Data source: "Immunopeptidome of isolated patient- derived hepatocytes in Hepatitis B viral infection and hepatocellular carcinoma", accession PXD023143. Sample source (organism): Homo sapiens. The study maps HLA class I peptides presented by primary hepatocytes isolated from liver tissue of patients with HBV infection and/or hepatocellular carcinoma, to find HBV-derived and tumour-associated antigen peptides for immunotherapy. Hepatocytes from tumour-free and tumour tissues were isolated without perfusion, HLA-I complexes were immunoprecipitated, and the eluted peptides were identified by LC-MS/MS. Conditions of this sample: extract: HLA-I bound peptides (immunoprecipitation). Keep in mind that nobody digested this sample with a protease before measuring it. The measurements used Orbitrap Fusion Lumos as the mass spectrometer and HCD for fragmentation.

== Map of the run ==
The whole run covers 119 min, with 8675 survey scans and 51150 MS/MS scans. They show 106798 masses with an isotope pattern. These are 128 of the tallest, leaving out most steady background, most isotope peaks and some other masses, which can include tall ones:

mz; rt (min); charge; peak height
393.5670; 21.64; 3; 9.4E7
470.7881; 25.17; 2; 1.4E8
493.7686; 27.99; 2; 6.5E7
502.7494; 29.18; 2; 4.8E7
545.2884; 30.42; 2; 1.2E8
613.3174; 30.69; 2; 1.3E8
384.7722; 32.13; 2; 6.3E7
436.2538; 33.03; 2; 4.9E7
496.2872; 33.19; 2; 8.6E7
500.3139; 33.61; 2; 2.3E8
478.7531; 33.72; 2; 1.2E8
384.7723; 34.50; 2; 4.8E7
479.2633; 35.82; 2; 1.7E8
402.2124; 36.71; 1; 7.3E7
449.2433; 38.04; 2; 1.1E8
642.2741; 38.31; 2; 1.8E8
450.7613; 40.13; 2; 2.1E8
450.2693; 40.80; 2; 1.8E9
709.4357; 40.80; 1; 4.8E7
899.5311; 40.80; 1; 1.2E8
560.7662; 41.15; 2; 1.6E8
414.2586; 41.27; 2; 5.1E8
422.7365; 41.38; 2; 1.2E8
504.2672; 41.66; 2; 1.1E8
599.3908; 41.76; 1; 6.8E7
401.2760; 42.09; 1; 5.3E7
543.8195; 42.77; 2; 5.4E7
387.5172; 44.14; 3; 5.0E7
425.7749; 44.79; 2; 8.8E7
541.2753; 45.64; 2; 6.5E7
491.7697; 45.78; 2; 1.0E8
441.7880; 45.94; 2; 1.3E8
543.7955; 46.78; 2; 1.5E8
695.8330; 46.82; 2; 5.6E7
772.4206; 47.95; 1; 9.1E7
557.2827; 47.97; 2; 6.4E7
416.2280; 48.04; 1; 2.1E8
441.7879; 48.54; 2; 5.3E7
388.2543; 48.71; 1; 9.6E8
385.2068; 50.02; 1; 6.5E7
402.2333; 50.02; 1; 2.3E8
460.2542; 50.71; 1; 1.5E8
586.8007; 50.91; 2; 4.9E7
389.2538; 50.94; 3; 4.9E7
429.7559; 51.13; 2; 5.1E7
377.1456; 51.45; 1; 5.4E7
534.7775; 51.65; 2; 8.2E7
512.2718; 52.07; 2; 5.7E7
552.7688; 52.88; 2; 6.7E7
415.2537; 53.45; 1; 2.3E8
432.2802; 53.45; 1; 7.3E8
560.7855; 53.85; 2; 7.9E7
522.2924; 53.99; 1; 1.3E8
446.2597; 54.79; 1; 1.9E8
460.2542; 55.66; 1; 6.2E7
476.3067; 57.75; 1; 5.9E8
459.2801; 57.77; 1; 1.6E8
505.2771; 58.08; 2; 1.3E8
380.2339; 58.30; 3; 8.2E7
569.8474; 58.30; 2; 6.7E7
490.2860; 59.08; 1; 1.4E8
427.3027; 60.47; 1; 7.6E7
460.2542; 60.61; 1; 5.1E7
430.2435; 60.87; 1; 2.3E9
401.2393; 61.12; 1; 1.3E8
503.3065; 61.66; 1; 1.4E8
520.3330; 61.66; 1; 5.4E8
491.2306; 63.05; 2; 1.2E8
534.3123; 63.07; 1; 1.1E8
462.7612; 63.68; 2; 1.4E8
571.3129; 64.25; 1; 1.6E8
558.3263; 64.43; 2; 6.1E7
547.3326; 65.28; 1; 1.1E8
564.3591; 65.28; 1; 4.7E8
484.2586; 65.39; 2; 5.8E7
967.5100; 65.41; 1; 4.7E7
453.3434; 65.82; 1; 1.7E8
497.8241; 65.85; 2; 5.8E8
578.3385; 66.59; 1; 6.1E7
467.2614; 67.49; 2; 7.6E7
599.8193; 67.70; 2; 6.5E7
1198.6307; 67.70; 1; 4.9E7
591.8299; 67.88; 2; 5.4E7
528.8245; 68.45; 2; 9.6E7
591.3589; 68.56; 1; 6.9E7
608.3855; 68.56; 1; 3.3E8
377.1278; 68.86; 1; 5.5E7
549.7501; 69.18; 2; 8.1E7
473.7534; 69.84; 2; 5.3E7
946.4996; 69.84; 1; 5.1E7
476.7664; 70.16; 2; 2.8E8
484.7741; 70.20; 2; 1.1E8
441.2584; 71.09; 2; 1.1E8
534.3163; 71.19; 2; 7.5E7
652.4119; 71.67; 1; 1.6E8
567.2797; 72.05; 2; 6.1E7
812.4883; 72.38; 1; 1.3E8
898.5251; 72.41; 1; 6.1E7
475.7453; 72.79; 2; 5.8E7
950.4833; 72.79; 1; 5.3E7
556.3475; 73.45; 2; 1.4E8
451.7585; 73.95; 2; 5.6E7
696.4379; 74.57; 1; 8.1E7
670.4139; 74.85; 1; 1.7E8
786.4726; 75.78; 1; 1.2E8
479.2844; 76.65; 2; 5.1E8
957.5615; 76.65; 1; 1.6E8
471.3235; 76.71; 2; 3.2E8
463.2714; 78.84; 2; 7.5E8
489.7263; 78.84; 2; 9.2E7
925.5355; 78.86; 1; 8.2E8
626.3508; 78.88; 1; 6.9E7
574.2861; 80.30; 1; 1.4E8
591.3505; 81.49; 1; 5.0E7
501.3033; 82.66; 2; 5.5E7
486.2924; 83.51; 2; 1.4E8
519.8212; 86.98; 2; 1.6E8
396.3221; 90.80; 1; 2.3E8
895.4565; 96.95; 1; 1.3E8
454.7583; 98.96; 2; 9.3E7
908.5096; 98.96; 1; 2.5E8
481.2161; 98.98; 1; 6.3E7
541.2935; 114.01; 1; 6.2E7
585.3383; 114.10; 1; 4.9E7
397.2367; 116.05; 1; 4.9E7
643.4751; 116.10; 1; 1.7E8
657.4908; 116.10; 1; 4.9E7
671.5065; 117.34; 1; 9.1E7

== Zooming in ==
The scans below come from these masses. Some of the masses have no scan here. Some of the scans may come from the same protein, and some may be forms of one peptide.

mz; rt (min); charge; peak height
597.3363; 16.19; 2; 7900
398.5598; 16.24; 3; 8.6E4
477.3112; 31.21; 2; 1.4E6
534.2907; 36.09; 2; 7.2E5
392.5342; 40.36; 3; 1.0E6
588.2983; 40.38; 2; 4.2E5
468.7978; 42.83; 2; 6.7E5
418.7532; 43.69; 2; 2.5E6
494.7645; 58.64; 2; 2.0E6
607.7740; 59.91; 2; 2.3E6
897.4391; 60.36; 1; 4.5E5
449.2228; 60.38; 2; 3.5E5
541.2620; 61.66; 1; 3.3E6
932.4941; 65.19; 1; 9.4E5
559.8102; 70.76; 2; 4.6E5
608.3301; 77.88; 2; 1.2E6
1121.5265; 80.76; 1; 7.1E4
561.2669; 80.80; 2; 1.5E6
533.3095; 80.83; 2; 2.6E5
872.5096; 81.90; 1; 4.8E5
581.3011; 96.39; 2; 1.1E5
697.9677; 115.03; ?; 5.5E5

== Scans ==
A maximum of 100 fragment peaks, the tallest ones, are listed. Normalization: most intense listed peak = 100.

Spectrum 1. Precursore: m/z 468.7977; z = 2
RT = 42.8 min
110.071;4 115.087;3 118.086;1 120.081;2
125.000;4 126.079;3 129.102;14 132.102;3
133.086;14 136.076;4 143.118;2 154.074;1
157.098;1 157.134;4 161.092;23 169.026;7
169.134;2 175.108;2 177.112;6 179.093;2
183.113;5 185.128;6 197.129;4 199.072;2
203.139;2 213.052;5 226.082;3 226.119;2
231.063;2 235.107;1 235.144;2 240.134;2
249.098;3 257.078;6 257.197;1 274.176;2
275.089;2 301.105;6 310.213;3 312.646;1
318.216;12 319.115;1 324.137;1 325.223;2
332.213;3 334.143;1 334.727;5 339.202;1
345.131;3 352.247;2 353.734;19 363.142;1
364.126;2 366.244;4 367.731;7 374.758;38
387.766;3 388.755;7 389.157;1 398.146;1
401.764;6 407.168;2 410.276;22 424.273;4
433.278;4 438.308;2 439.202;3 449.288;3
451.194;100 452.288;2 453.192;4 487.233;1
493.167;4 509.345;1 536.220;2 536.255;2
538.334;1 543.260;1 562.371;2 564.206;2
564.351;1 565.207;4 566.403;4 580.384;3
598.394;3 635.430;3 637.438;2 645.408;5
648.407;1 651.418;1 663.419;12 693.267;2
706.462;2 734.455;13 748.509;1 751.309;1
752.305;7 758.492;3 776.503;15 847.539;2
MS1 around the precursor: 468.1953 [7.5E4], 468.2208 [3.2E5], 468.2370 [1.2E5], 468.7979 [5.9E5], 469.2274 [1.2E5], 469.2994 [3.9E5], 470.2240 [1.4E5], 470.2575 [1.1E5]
Fragment ions:
y2 +AA 161.092
y3 +I 274.176
y6 +KPV 598.394
b3 +(pyro)-QVK 339.202
b5 +KP 564.351
b6 +V 663.419
b6^2 332.213
b7 +I 776.503
b7^2 388.755
b8 +A 847.539
b8^2 424.273
b4-H2O 449.288
b6-H2O 645.408
b7-H2O 758.492
a2 183.113
a7 748.509
Shortlist:
#1 (pyro)-QVKKPVIAA - 99%
From: Enoyl-CoA hydratase, mitochondrial (ECHS1, P30084)

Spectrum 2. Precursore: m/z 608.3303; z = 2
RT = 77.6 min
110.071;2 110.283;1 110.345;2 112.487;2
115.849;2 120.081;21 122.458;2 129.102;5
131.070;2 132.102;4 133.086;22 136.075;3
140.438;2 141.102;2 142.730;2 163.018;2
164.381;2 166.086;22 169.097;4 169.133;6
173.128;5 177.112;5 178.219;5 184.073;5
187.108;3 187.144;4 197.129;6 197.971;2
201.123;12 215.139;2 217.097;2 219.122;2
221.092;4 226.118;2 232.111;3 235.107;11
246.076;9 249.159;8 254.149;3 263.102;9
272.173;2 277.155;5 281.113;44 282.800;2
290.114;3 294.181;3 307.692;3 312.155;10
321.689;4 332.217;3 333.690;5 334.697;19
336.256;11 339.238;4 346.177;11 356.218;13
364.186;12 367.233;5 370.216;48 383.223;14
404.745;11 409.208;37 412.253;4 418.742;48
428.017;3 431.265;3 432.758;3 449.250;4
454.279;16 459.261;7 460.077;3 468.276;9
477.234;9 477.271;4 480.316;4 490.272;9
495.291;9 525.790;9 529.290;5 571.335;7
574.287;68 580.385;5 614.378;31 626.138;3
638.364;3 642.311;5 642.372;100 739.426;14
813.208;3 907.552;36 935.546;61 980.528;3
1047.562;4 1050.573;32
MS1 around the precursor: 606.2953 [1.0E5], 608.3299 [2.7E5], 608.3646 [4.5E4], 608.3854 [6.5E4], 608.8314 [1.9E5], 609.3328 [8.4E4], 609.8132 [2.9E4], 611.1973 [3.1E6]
Fragment ions:
y1 +F 166.086
y2 +D 281.113
y4 +PV 477.234
y5 +P 574.287
y9 1047.562
b2 +AP 169.097
b5 +FRG 529.290
b6 +L 642.372
b6^2 321.689
b7 +P 739.426
b7^2 370.216
b8^2 +P 418.742
b9 +V 935.546
b9^2 468.276
b10 +D 1050.573
b10^2 525.790
y2-H2O 263.102
a2 141.102
a6 614.378
a9 907.552
int. PV-CO 169.133
int. PV 197.129
int. PPV 294.181
int. PVD 312.155
int. PPVD 409.208
int. PFRGL 571.335
F immonium 120.081
Shortlist:
#1 APFRGLPPVDF - 99%
From: Mannosyl-oligosaccharide 1,2-alpha-mannosidase IA (MAN1A1, P33908)

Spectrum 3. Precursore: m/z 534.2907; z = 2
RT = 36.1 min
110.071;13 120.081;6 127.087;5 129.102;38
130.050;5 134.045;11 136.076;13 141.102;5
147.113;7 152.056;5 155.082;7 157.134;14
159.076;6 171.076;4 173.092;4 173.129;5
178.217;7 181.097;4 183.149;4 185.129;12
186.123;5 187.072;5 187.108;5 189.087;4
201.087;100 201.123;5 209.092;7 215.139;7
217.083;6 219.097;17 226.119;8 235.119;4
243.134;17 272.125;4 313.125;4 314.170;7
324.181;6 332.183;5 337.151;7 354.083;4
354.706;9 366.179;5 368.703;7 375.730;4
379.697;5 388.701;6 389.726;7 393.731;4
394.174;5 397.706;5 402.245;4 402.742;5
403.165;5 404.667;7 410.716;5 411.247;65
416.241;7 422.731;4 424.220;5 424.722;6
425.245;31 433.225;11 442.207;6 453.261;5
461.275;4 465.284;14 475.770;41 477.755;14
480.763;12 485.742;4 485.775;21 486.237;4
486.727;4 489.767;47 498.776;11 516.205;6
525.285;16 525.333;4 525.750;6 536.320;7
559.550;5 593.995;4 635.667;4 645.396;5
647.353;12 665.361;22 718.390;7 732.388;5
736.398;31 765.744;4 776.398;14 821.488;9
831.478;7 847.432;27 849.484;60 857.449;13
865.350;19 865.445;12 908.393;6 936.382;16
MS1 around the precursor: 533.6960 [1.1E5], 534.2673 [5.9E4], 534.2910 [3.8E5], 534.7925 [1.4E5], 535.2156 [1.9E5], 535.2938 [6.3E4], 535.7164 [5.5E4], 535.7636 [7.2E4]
Fragment ions:
y2 +EA 219.097
y3 +L 332.183
b2 +(pyro)-QP 209.092
b4 +KK 465.284
b5 +A 536.320
b6 +E 665.361
b7 +A 736.398
b7^2 368.703
b8 +L 849.484
b8^2 425.245
b9^2 +E 489.767
y2-H2O 201.087
y3-H2O 314.170
b6-H2O 647.353
b6-H2O^2 324.181
b7-H2O 718.390
b8-H2O 831.478
b8-H2O^2 416.241
b9-H2O^2 480.763
a2 181.097
a8 821.488
parent-H2O^2 525.285
int. AEA 272.125
Shortlist:
#1 (pyro)-QPKKAEALEA - 99%
From: Anaphase-promoting complex subunit 5 (ANAPC5, Q9UJX4)

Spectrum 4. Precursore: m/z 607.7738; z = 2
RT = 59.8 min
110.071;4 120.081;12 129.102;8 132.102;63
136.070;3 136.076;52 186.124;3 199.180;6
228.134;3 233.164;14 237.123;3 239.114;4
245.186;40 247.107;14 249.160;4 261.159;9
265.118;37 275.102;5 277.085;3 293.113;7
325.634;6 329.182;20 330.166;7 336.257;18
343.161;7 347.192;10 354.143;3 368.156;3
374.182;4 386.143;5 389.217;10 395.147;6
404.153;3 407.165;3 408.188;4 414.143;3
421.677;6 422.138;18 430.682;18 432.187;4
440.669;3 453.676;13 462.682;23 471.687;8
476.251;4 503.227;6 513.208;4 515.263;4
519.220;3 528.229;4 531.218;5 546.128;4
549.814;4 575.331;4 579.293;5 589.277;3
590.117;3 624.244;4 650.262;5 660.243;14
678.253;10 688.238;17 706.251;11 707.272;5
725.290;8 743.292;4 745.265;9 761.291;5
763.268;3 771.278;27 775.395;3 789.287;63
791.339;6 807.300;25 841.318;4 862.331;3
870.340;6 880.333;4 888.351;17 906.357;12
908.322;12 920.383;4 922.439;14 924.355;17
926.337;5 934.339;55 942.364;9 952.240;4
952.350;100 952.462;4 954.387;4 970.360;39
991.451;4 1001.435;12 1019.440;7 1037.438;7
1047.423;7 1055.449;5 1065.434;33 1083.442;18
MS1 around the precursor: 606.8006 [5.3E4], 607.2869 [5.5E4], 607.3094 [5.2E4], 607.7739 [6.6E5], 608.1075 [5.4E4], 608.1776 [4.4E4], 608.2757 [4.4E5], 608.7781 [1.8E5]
Fragment ions:
y1 +I 132.102
y2 +L 245.186
y6 775.395
y7 +M(ox) 922.439
b2 +EY 293.113
b5 +M(ox)EH 706.251
b6 +T 807.300
b6^2 404.153
b7 +Y 970.360
b8 +L 1083.442
b2-H2O 275.102
b3-H2O 422.138
b5-H2O 688.238
b6-H2O 789.287
b6-H2O^2 395.147
b7-CH4SO 906.357
b7-H2O 952.350
b8-CH4SO 1019.440
b8-H2O 1065.434
a2 265.118
a5 678.253
a7 942.364
a8 1055.449
int. HT 239.114
int. M(ox)E 277.085
int. EHT 368.156
int. M(ox)EH 414.143
int. HTYL 515.263
int. EHTY 531.218
H immonium 110.071
Y immonium 136.076
Shortlist:
#1 EYM(ox)EHTYLI - 99%
From: Oxysterol-binding protein-related protein 1 (OSBPL1A, Q9BXW6)

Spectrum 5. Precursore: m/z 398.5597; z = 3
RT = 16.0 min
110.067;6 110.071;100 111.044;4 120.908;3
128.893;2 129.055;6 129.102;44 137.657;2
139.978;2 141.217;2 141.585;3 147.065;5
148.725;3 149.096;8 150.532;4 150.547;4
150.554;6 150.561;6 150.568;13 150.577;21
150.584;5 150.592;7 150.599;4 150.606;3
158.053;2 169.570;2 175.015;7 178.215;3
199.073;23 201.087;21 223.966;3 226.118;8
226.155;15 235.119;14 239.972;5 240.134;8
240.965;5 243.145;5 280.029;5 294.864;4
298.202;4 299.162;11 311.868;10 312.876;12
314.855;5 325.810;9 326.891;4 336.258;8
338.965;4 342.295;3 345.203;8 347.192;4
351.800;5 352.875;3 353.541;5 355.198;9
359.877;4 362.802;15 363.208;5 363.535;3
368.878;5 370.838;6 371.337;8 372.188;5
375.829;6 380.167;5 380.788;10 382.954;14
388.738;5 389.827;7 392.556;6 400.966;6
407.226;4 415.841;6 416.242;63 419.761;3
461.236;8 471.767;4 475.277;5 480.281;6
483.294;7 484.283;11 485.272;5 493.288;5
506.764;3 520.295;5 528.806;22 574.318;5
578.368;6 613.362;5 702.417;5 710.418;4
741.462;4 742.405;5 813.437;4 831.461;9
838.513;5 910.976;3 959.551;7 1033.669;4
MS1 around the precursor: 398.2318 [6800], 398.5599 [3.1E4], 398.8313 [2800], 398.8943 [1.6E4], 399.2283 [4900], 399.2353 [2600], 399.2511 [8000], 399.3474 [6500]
Fragment ions:
y3 +KEA 347.192
y4 +N 461.236
y5 +I 574.318
y6 +K 702.417
y7 +E 831.461
y8 +K 959.551
y8^2 480.281
y9^2 +P 528.806
y9^3 352.875
b2 +HP 235.119
y2-H2O 201.087
y7-H2O^2 407.226
y8-NH3^2 471.767
y9-NH3^2 520.295
b3-H2O 345.203
parent-H2O^3 392.556
int. PKE 355.198
int. NKE 372.188
int. PKEK 483.294
int. EKIN 485.272
int. PKEKIN 710.418
H immonium 110.071
Shortlist:
#1 HPKEKINKEA - 99%
From: Importin subunit alpha-3 (KPNA4, O00629) (or a close relative)

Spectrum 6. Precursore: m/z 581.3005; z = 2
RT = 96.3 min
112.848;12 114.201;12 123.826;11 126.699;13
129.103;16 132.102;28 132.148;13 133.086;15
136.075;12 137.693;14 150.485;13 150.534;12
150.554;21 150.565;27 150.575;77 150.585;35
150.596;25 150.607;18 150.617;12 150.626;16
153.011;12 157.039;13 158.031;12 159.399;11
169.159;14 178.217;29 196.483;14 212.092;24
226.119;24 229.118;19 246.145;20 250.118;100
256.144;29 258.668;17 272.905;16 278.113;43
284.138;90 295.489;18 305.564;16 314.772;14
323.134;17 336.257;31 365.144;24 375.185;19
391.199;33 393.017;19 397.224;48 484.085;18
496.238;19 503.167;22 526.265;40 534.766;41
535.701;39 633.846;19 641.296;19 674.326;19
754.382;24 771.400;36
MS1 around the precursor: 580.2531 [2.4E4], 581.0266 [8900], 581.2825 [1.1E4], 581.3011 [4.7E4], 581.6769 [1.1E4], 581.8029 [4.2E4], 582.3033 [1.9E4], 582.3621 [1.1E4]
Fragment ions:
y1 +I 132.102
y2 +N 246.145
y3 +E 375.185
y6 +PWI 771.400
b2 +NY 278.113
b3 +I 391.199
b5 +PW 674.326
y2-NH3 229.118
y6-NH3 754.382
a2 250.118
int. IPW 397.224
int. PWIE 526.265
Y immonium 136.075
Shortlist:
#1 NYIPWIENI - 99%
From: Mannan-binding lectin serine protease 2 (MASP2, O00187)

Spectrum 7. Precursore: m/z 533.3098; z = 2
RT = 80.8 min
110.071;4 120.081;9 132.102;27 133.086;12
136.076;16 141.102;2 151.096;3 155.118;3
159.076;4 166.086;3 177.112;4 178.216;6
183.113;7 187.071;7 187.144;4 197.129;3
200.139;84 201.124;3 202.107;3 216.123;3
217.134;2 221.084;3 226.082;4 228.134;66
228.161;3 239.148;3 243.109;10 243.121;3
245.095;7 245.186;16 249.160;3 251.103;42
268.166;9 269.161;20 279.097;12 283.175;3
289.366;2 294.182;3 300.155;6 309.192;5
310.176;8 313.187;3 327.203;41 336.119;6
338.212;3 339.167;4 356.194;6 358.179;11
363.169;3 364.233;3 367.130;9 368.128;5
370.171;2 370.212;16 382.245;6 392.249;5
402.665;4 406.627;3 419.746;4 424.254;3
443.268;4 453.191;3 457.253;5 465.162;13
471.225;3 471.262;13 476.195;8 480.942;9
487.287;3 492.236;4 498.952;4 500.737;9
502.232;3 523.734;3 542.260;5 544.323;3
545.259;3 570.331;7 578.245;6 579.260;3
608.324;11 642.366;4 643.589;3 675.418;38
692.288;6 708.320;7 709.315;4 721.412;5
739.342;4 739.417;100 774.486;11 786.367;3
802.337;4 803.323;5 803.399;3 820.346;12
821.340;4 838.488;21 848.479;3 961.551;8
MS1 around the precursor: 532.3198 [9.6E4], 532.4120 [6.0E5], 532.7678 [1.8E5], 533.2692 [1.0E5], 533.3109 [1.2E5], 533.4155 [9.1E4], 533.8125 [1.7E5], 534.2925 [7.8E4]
Fragment ions:
y1 +L 132.102
y2 +H 269.161
y3 +I 382.245
y5 +M(ox)I 642.366
y6 +P 739.417
y6^2 370.212
y7 +V 838.488
y7^2 419.746
b2 +NL 228.134
b3 +V 327.203
b4 +P 424.254
y3-H2O 364.233
y6-CH4SO 675.418
y6-CH4SO^2 338.212
y7-CH4SO 774.486
b3-H2O 309.192
b3-NH3 310.176
a2 200.139
int. VP 197.129
int. PM(ox) 245.095
int. PM(ox)I 358.179
int. PM(ox)II 471.262
int. PM(ox)IIH 608.324
H immonium 110.071
Shortlist:
#1 NLVPM(ox)IIHL - 99%
From: Importin subunit alpha-3 (KPNA4, O00629)
Probable second peptide in the scan: DYGEINQLL [z=2] - y2 245.186, b2 279.097, b3 336.119, b4 465.162, y4 487.287, b5 578.245, b6 692.288, b7 820.346

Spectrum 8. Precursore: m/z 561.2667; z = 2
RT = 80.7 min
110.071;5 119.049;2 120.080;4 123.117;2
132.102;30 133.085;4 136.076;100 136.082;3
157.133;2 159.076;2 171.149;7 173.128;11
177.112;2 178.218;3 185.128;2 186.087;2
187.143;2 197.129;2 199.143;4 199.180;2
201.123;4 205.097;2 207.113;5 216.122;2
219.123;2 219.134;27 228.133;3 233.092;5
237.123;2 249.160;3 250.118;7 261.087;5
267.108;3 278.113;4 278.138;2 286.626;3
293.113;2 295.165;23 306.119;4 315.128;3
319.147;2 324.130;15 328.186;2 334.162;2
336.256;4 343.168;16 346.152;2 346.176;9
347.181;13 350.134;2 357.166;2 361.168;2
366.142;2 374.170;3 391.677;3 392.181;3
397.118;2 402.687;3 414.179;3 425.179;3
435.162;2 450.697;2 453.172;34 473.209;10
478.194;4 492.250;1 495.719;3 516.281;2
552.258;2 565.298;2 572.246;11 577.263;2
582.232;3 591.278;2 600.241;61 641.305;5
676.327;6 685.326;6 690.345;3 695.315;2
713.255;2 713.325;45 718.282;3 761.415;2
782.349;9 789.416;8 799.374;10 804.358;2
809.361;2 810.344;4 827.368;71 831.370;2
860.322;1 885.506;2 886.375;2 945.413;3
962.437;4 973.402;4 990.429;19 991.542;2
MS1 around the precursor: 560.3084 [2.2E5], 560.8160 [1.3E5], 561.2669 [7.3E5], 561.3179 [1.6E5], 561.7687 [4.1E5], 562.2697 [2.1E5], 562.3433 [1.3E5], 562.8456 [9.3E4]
Fragment ions:
y1 +L 132.102
y2 +Y 295.165
b3 +DAH 324.130
b4 +E 453.172
b5 +F 600.241
b6 +L 713.325
b6^2 357.166
b7 +N 827.368
b8 +Y 990.429
b8^2 495.719
y3-NH3 392.181
b3-H2O 306.119
b4-H2O 435.162
b5-H2O 582.232
b6-H2O 695.315
b7-H2O 809.361
b7-NH3 810.344
b8-NH3 973.402
a2 159.076
a4 425.179
a5 572.246
a6 685.326
a7 799.374
a8 962.437
parent-H2O^2 552.258
int. LN 228.133
int. NY-CO 250.118
int. HE 267.108
int. NY 278.113
int. HEF 414.179
H immonium 110.071
F immonium 120.080
Y immonium 136.076
Shortlist:
#1 DAHEFLNYL - 99%
From: Ubiquitin carboxyl-terminal hydrolase 12 (USP12, O75317) (or a close relative)

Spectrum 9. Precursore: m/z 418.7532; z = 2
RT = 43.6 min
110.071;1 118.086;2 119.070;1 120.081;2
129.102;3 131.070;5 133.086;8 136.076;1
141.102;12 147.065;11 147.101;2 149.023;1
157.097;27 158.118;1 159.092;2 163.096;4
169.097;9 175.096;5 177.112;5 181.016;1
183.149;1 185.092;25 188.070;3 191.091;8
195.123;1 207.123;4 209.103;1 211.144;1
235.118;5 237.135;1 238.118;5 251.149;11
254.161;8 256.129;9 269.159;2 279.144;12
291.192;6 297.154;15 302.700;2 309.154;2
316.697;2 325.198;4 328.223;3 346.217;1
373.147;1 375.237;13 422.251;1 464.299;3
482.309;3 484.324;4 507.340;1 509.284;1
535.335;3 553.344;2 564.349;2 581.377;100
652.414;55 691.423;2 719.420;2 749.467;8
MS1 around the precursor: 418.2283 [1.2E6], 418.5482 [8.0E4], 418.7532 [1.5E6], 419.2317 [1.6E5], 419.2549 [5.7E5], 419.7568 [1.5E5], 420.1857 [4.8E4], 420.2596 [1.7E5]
Fragment ions:
y1 +V 118.086
y3 +PL 328.223
y4 +R 484.324
y5 +P 581.377
y5^2 291.192
y6 +A 652.414
y7 +P 749.467
y7^2 375.237
b2 +SP 185.092
b3 +A 256.129
b5 +PR 509.284
b7 +PL 719.420
y5-NH3 564.349
b3-H2O 238.118
a2 157.097
a7 691.423
int. PA-CO 141.102
int. PA 169.097
int. PL-CO 183.149
int. PL 211.144
int. PR 254.161
int. APR 325.198
int. PAPR 422.251
int. PRPL 464.299
Shortlist:
#1 SPAPRPLV - 99%
From: Rho family-interacting cell polarization regulator 1 (RIPOR1, Q6ZS17)

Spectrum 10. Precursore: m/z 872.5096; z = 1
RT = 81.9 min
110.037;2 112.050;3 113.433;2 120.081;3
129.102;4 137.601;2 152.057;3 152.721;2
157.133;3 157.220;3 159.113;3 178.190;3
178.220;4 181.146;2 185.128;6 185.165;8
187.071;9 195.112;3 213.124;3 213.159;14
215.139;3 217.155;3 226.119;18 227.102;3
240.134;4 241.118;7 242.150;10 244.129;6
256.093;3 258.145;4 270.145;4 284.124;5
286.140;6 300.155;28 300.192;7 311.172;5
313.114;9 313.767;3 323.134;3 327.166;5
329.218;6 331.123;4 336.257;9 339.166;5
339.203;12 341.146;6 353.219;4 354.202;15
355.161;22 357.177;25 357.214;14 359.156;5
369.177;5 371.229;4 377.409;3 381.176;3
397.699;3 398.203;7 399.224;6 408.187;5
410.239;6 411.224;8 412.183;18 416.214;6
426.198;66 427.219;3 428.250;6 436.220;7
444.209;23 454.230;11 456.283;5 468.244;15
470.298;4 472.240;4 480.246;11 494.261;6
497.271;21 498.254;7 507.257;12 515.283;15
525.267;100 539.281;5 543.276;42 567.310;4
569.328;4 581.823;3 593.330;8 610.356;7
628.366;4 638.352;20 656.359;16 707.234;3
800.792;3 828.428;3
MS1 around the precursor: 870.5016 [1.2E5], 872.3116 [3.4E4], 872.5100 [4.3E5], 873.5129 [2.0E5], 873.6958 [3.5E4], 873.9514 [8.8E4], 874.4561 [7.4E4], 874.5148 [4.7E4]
Fragment ions:
y2 +VV 217.155
b2 +DA 187.071
b3 +L 300.155
b4 +G 357.177
b5 +S 444.209
b6 +V 543.276
b7 +I 656.359
b4-H2O 339.166
b5-H2O 426.198
b6-H2O 525.267
b7-H2O 638.352
a5 416.214
a6 515.283
a7 628.366
int. GSV-H2O 226.119
int. LGS-H2O 240.134
int. ALG 242.150
int. GSV 244.129
int. LGS 258.145
int. SVI 300.192
int. LGSV 357.214
Shortlist:
#1 DALGSVIVV - 99%
From: Proton-coupled zinc antiporter SLC30A1 (SLC30A1, Q9Y6M5)

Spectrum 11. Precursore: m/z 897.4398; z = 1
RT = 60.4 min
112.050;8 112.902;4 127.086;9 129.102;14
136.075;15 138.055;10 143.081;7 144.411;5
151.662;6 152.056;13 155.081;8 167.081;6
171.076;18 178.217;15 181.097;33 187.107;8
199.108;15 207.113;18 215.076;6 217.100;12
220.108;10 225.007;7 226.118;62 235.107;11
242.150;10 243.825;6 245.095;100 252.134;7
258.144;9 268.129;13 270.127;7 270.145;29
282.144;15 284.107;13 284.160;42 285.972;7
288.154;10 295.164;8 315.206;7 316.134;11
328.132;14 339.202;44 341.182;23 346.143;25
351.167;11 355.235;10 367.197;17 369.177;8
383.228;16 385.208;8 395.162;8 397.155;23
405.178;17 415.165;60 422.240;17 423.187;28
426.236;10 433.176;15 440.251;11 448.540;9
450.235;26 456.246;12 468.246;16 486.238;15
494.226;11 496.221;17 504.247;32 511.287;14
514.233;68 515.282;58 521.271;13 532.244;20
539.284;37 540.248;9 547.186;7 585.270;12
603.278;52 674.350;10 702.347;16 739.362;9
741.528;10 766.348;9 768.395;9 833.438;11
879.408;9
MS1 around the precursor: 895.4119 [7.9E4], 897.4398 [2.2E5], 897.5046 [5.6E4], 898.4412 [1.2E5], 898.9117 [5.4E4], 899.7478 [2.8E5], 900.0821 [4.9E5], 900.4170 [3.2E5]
Fragment ions:
y2 +YI 295.164
b2 +M(ox)P 245.095
b3 +T 346.143
b4 +S 433.176
b5 +V 532.244
b6 +A 603.278
b7 +Y 766.348
b2-CH4SO 181.097
b3-CH4SO 282.144
b4-CH4SO 369.177
b4-H2O 415.165
b5-CH4SO 468.246
b5-H2O 514.233
b6-CH4SO 539.284
b6-H2O 585.270
b7-CH4SO 702.347
a2 217.100
a4 405.178
a5 504.247
parent-CH4SO 833.438
int. SVA 258.144
int. TSV-H2O 270.145
int. TSV 288.154
int. PTSV 385.208
int. PTSVA 456.246
Y immonium 136.075
Shortlist:
#1 M(ox)PTSVAYI - 95%
From: Mitogen-activated protein kinase kinase kinase kinase 4 (MAP4K4, O95819) (or a close relative)

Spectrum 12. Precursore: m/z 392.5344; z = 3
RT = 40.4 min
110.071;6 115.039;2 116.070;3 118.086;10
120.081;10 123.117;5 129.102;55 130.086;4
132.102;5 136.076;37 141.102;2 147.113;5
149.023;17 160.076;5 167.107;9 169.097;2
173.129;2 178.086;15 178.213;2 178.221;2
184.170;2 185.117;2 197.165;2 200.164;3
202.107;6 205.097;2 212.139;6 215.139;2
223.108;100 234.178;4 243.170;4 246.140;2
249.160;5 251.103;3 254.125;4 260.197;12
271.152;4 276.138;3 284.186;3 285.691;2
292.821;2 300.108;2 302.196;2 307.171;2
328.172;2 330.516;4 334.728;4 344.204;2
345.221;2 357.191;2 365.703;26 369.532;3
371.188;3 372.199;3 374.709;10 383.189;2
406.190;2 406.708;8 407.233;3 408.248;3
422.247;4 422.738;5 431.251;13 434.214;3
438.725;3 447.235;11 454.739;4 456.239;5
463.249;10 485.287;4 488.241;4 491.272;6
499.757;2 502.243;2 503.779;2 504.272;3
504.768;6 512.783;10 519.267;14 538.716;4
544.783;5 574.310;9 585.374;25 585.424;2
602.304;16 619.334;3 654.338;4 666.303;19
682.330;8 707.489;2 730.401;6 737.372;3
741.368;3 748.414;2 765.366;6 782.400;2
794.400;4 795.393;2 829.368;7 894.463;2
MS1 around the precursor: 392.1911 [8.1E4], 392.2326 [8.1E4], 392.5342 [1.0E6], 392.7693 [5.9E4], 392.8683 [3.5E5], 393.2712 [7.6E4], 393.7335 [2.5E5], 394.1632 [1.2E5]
Fragment ions:
y1 +L 132.102
y2 +K 260.197
y3 +M(ox) 407.233
y7^2 463.249
y8^2 +Y 544.783
b2 +SY 251.103
y2-NH3 243.170
y7-CH4SO^2 431.251
y7-NH3^2 454.739
y8-CH4SO^2 512.783
a2 223.108
int. NRT 372.199
int. YNR 434.214
int. NRTF 519.267
F immonium 120.081
Y immonium 136.076
Shortlist:
#1 SYNRTFM(ox)KL - 99%
From: Mannosyl-oligosaccharide 1,2-alpha-mannosidase IA (MAN1A1, P33908)

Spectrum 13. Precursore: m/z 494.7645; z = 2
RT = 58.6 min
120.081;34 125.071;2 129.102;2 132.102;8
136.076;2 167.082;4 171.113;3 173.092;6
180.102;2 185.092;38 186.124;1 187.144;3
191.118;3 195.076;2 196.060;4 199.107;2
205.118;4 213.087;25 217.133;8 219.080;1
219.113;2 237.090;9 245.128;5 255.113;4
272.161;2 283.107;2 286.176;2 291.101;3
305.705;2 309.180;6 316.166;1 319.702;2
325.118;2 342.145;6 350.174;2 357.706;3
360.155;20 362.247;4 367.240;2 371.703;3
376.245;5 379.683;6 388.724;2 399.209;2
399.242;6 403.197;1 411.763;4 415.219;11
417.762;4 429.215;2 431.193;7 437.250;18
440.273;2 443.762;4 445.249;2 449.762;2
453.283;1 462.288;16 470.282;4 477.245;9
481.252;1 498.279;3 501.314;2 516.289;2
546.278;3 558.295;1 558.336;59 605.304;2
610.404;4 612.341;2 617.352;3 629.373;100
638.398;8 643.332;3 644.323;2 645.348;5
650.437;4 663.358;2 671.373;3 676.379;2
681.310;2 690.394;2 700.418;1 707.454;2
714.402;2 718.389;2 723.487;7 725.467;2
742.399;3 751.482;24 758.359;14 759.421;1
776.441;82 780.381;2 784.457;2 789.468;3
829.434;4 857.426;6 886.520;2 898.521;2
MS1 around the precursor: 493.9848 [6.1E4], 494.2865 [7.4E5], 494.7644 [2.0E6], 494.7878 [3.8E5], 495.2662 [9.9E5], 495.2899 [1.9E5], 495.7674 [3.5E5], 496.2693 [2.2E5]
Fragment ions:
y1 +I 132.102
y4 +RNV 501.314
y5 +G 558.336
y6 +A 629.373
y7 +F 776.441
y7^2 388.724
y8^2 +P 437.250
b2 +DP 213.087
b3 +F 360.155
b4 +A 431.193
b7 +GRN 758.359
b7^2 379.683
b8 +V 857.426
b8^2 429.215
y6-NH3 612.341
y7-NH3 759.421
b2-H2O 195.076
b3-H2O 342.145
a2 185.092
a4 403.197
a8 829.434
int. FA-CO 191.118
int. PF-CO 217.133
int. FA 219.113
int. PF 245.128
int. PFA 316.166
int. AGRN 399.209
int. PFAGRN 643.332
F immonium 120.081
Shortlist:
#1 DPFAGRNVI - 99%
From: DNA helicase MCM9 (MCM9, Q9NXL9)
Probable second peptide in the scan: TPIRGLLM(ox)A [z=2] - b2 199.107, y2 237.090, y3 350.174, b6 638.398, y6 676.379, b7 751.482, y7 789.468, y8 886.520, b8 898.521

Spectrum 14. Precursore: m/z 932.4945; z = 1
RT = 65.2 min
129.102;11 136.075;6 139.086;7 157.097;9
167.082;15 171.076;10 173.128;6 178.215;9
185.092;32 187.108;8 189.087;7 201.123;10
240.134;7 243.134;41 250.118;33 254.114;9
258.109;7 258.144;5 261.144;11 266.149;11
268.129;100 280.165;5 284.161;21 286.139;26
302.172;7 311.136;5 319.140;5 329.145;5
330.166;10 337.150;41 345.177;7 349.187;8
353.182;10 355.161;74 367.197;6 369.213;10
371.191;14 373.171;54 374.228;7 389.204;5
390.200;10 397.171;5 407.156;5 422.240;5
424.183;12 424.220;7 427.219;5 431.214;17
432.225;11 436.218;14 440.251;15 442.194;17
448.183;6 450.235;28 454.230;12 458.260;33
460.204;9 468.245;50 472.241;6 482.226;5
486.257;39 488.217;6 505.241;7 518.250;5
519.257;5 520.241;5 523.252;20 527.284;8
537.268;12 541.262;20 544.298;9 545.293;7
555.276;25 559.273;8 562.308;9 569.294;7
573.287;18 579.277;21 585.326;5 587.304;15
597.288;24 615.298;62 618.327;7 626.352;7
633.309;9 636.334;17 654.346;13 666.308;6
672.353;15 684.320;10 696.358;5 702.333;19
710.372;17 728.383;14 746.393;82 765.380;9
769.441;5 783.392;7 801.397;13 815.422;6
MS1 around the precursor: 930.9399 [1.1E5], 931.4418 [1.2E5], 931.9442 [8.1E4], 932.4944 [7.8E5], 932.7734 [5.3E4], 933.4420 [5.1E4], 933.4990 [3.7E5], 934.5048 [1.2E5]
Fragment ions:
y2 +EL 261.144
y3 +L 374.228
y5 +TS 562.308
y7 +PS 746.393
b2 +VS 187.108
b3 +P 284.161
b4 +S 371.191
b5 +T 472.241
b6 +S 559.273
b7 +L 672.353
b8 +E 801.397
y2-H2O 243.134
y5-H2O 544.298
y7-H2O 728.383
y8-H2O 815.422
b4-H2O 353.182
b5-H2O 454.230
b6-H2O 541.262
b7-H2O 654.346
b8-H2O 783.392
Shortlist:
#1 VSPSTSLEL - 99%
From: Rho family-interacting cell polarization regulator 1 (RIPOR1, Q6ZS17)

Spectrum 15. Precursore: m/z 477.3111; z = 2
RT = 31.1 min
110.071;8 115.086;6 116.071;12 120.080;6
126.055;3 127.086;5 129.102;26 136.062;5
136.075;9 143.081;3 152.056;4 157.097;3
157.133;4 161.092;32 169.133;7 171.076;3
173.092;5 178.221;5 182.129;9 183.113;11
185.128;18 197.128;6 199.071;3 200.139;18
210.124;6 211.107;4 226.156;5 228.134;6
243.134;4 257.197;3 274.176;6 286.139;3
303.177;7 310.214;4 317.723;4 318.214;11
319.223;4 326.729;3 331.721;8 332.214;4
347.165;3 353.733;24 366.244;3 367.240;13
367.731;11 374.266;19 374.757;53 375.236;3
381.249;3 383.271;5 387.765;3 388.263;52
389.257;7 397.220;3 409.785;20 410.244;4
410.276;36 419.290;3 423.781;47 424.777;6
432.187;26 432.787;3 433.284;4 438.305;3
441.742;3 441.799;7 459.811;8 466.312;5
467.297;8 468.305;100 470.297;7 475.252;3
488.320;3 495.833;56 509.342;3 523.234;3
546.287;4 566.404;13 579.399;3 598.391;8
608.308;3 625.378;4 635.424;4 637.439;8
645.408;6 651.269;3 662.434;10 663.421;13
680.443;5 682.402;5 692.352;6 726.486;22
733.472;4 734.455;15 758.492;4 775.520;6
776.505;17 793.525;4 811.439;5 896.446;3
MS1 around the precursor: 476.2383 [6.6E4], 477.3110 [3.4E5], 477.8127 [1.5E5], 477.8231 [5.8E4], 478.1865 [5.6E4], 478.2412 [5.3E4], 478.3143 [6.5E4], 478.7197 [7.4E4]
Relative to scan 1, the neutral mass is about 17.03 Da heavier. Recurring here: scan 1's y2, y3 and y6. Moved by the same mass, divided by the ion's charge: scan 1's b6 to 680.443, b7 to 793.525, b8^2 to 432.787.
Fragment ions:
y2 +AA 161.092
y3 +I 274.176
y5 +PV 470.297
y6 +K 598.391
y7 +K 726.486
b2 +QV 228.134
b6 680.443
b7 +I 793.525
b8^2 +A 432.787
y2-H2O 143.081
b2-H2O 210.124
b2-NH3 211.107
b4-H2O 466.312
b4-NH3 467.297
b6-H2O 662.434
b6-NH3 663.421
b6-H2O^2 331.721
b6-NH3^2 332.214
b7-H2O 775.520
b7-NH3 776.505
b7-H2O^2 388.263
b8-H2O^2 423.781
a2 200.139
parent-H2O^2 468.305
int. PVI 310.214
int. PVIA 381.249
int. KPVI 438.305
Shortlist:
#1 QVKKPVIAA - 99%
From: Enoyl-CoA hydratase, mitochondrial (ECHS1, P30084)

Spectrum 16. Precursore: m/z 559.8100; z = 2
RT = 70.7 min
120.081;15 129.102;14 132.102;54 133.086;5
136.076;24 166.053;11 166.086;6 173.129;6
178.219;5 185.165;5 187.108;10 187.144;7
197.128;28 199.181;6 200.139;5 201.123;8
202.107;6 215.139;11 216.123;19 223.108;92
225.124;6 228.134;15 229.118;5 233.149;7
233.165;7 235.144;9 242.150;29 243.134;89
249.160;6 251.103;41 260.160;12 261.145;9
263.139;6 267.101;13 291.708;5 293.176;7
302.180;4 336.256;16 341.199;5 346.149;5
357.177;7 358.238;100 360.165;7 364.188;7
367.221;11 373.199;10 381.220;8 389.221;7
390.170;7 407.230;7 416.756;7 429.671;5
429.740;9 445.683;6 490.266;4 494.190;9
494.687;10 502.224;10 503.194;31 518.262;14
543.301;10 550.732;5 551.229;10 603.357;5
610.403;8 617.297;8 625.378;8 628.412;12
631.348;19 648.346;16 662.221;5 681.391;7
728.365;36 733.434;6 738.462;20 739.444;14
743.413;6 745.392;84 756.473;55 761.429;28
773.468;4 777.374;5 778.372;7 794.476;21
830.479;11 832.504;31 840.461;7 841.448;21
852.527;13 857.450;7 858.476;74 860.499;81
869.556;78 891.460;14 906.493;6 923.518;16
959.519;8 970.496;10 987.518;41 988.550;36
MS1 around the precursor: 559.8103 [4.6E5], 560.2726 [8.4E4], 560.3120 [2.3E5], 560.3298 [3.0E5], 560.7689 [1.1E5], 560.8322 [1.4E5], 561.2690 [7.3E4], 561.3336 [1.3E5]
Fragment ions:
y1 +I 132.102
y2 +E 261.145
b3 +KLM(ox) 389.221
b4 +E 518.262
b5 +L 631.348
b6 +N 745.392
b6^2 373.199
b7 +L 858.476
b7^2 429.740
b8 +E 987.518
y2-H2O 243.134
b6-CH4SO 681.391
b6-NH3 728.365
b7-CH4SO 794.476
b7-H2O 840.461
b7-NH3 841.448
b8-CH4SO 923.518
b8-NH3 970.496
a4 490.266
a5 603.357
a7 830.479
a8 959.519
int. ELN 357.177
int. LM(ox)E 390.170
Shortlist:
#1 KLM(ox)ELNLEI - 99%
From: Protein furry homolog-like (FRYL, O94915)
Probable second peptide in the scan: SYIQRLVQI [z=2] - b2 251.103, y2 260.160, b3 364.188, y5 628.412, b5 648.346, y6 756.473, b6 761.429, b7 860.499, y7 869.556, b8 988.550

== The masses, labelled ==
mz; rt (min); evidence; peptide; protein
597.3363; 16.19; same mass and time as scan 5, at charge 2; HPKEKINKEA; KPNA4 (or a close relative)
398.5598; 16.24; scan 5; HPKEKINKEA; KPNA4 (or a close relative)
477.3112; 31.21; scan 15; QVKKPVIAA; ECHS1
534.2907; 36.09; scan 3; (pyro)-QPKKAEALEA; ANAPC5
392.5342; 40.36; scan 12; SYNRTFM(ox)KL; MAN1A1
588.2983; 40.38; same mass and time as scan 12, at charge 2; SYNRTFM(ox)KL; MAN1A1
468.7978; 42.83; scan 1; (pyro)-QVKKPVIAA; ECHS1
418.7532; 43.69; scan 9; SPAPRPLV; RIPOR1
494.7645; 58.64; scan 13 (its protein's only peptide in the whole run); DPFAGRNVI; MCM9 (rests on one peptide)
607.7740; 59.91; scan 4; EYM(ox)EHTYLI; OSBPL1A
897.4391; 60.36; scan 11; M(ox)PTSVAYI; MAP4K4 (or a close relative)
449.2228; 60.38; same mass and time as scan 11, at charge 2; M(ox)PTSVAYI; MAP4K4 (or a close relative)
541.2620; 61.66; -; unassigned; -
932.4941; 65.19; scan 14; VSPSTSLEL; RIPOR1
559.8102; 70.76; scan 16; KLM(ox)ELNLEI; FRYL
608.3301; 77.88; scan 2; APFRGLPPVDF; MAN1A1
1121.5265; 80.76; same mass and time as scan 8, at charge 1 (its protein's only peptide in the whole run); DAHEFLNYL; USP12 (or a close relative) (rests on one peptide)
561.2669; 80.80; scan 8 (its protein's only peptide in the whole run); DAHEFLNYL; USP12 (or a close relative) (rests on one peptide)
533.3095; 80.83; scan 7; NLVPM(ox)IIHL; KPNA4
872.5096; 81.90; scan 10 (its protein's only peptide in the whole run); DALGSVIVV; SLC30A1 (rests on one peptide)
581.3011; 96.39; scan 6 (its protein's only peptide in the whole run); NYIPWIENI; MASP2 (rests on one peptide)
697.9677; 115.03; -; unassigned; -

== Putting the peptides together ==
- Scans 2 and 12: 2 peptides of Mannosyl-oligosaccharide 1,2-alpha-mannosidase IA (MAN1A1, P33908). These scans cover residues 166-176 and 511-519 of its 653 residues.
- Scans 5 and 7: 2 peptides of Importin subunit alpha-3 (KPNA4, O00629). These scans cover residues 337-346 and 368-376 of its 521 residues. 1 of the peptides could also come from a close relative.
- Scans 9 and 14: 2 peptides of Rho family-interacting cell polarization regulator 1 (RIPOR1, Q6ZS17). These scans cover residues 401-408 and 680-688 of its 1223 residues.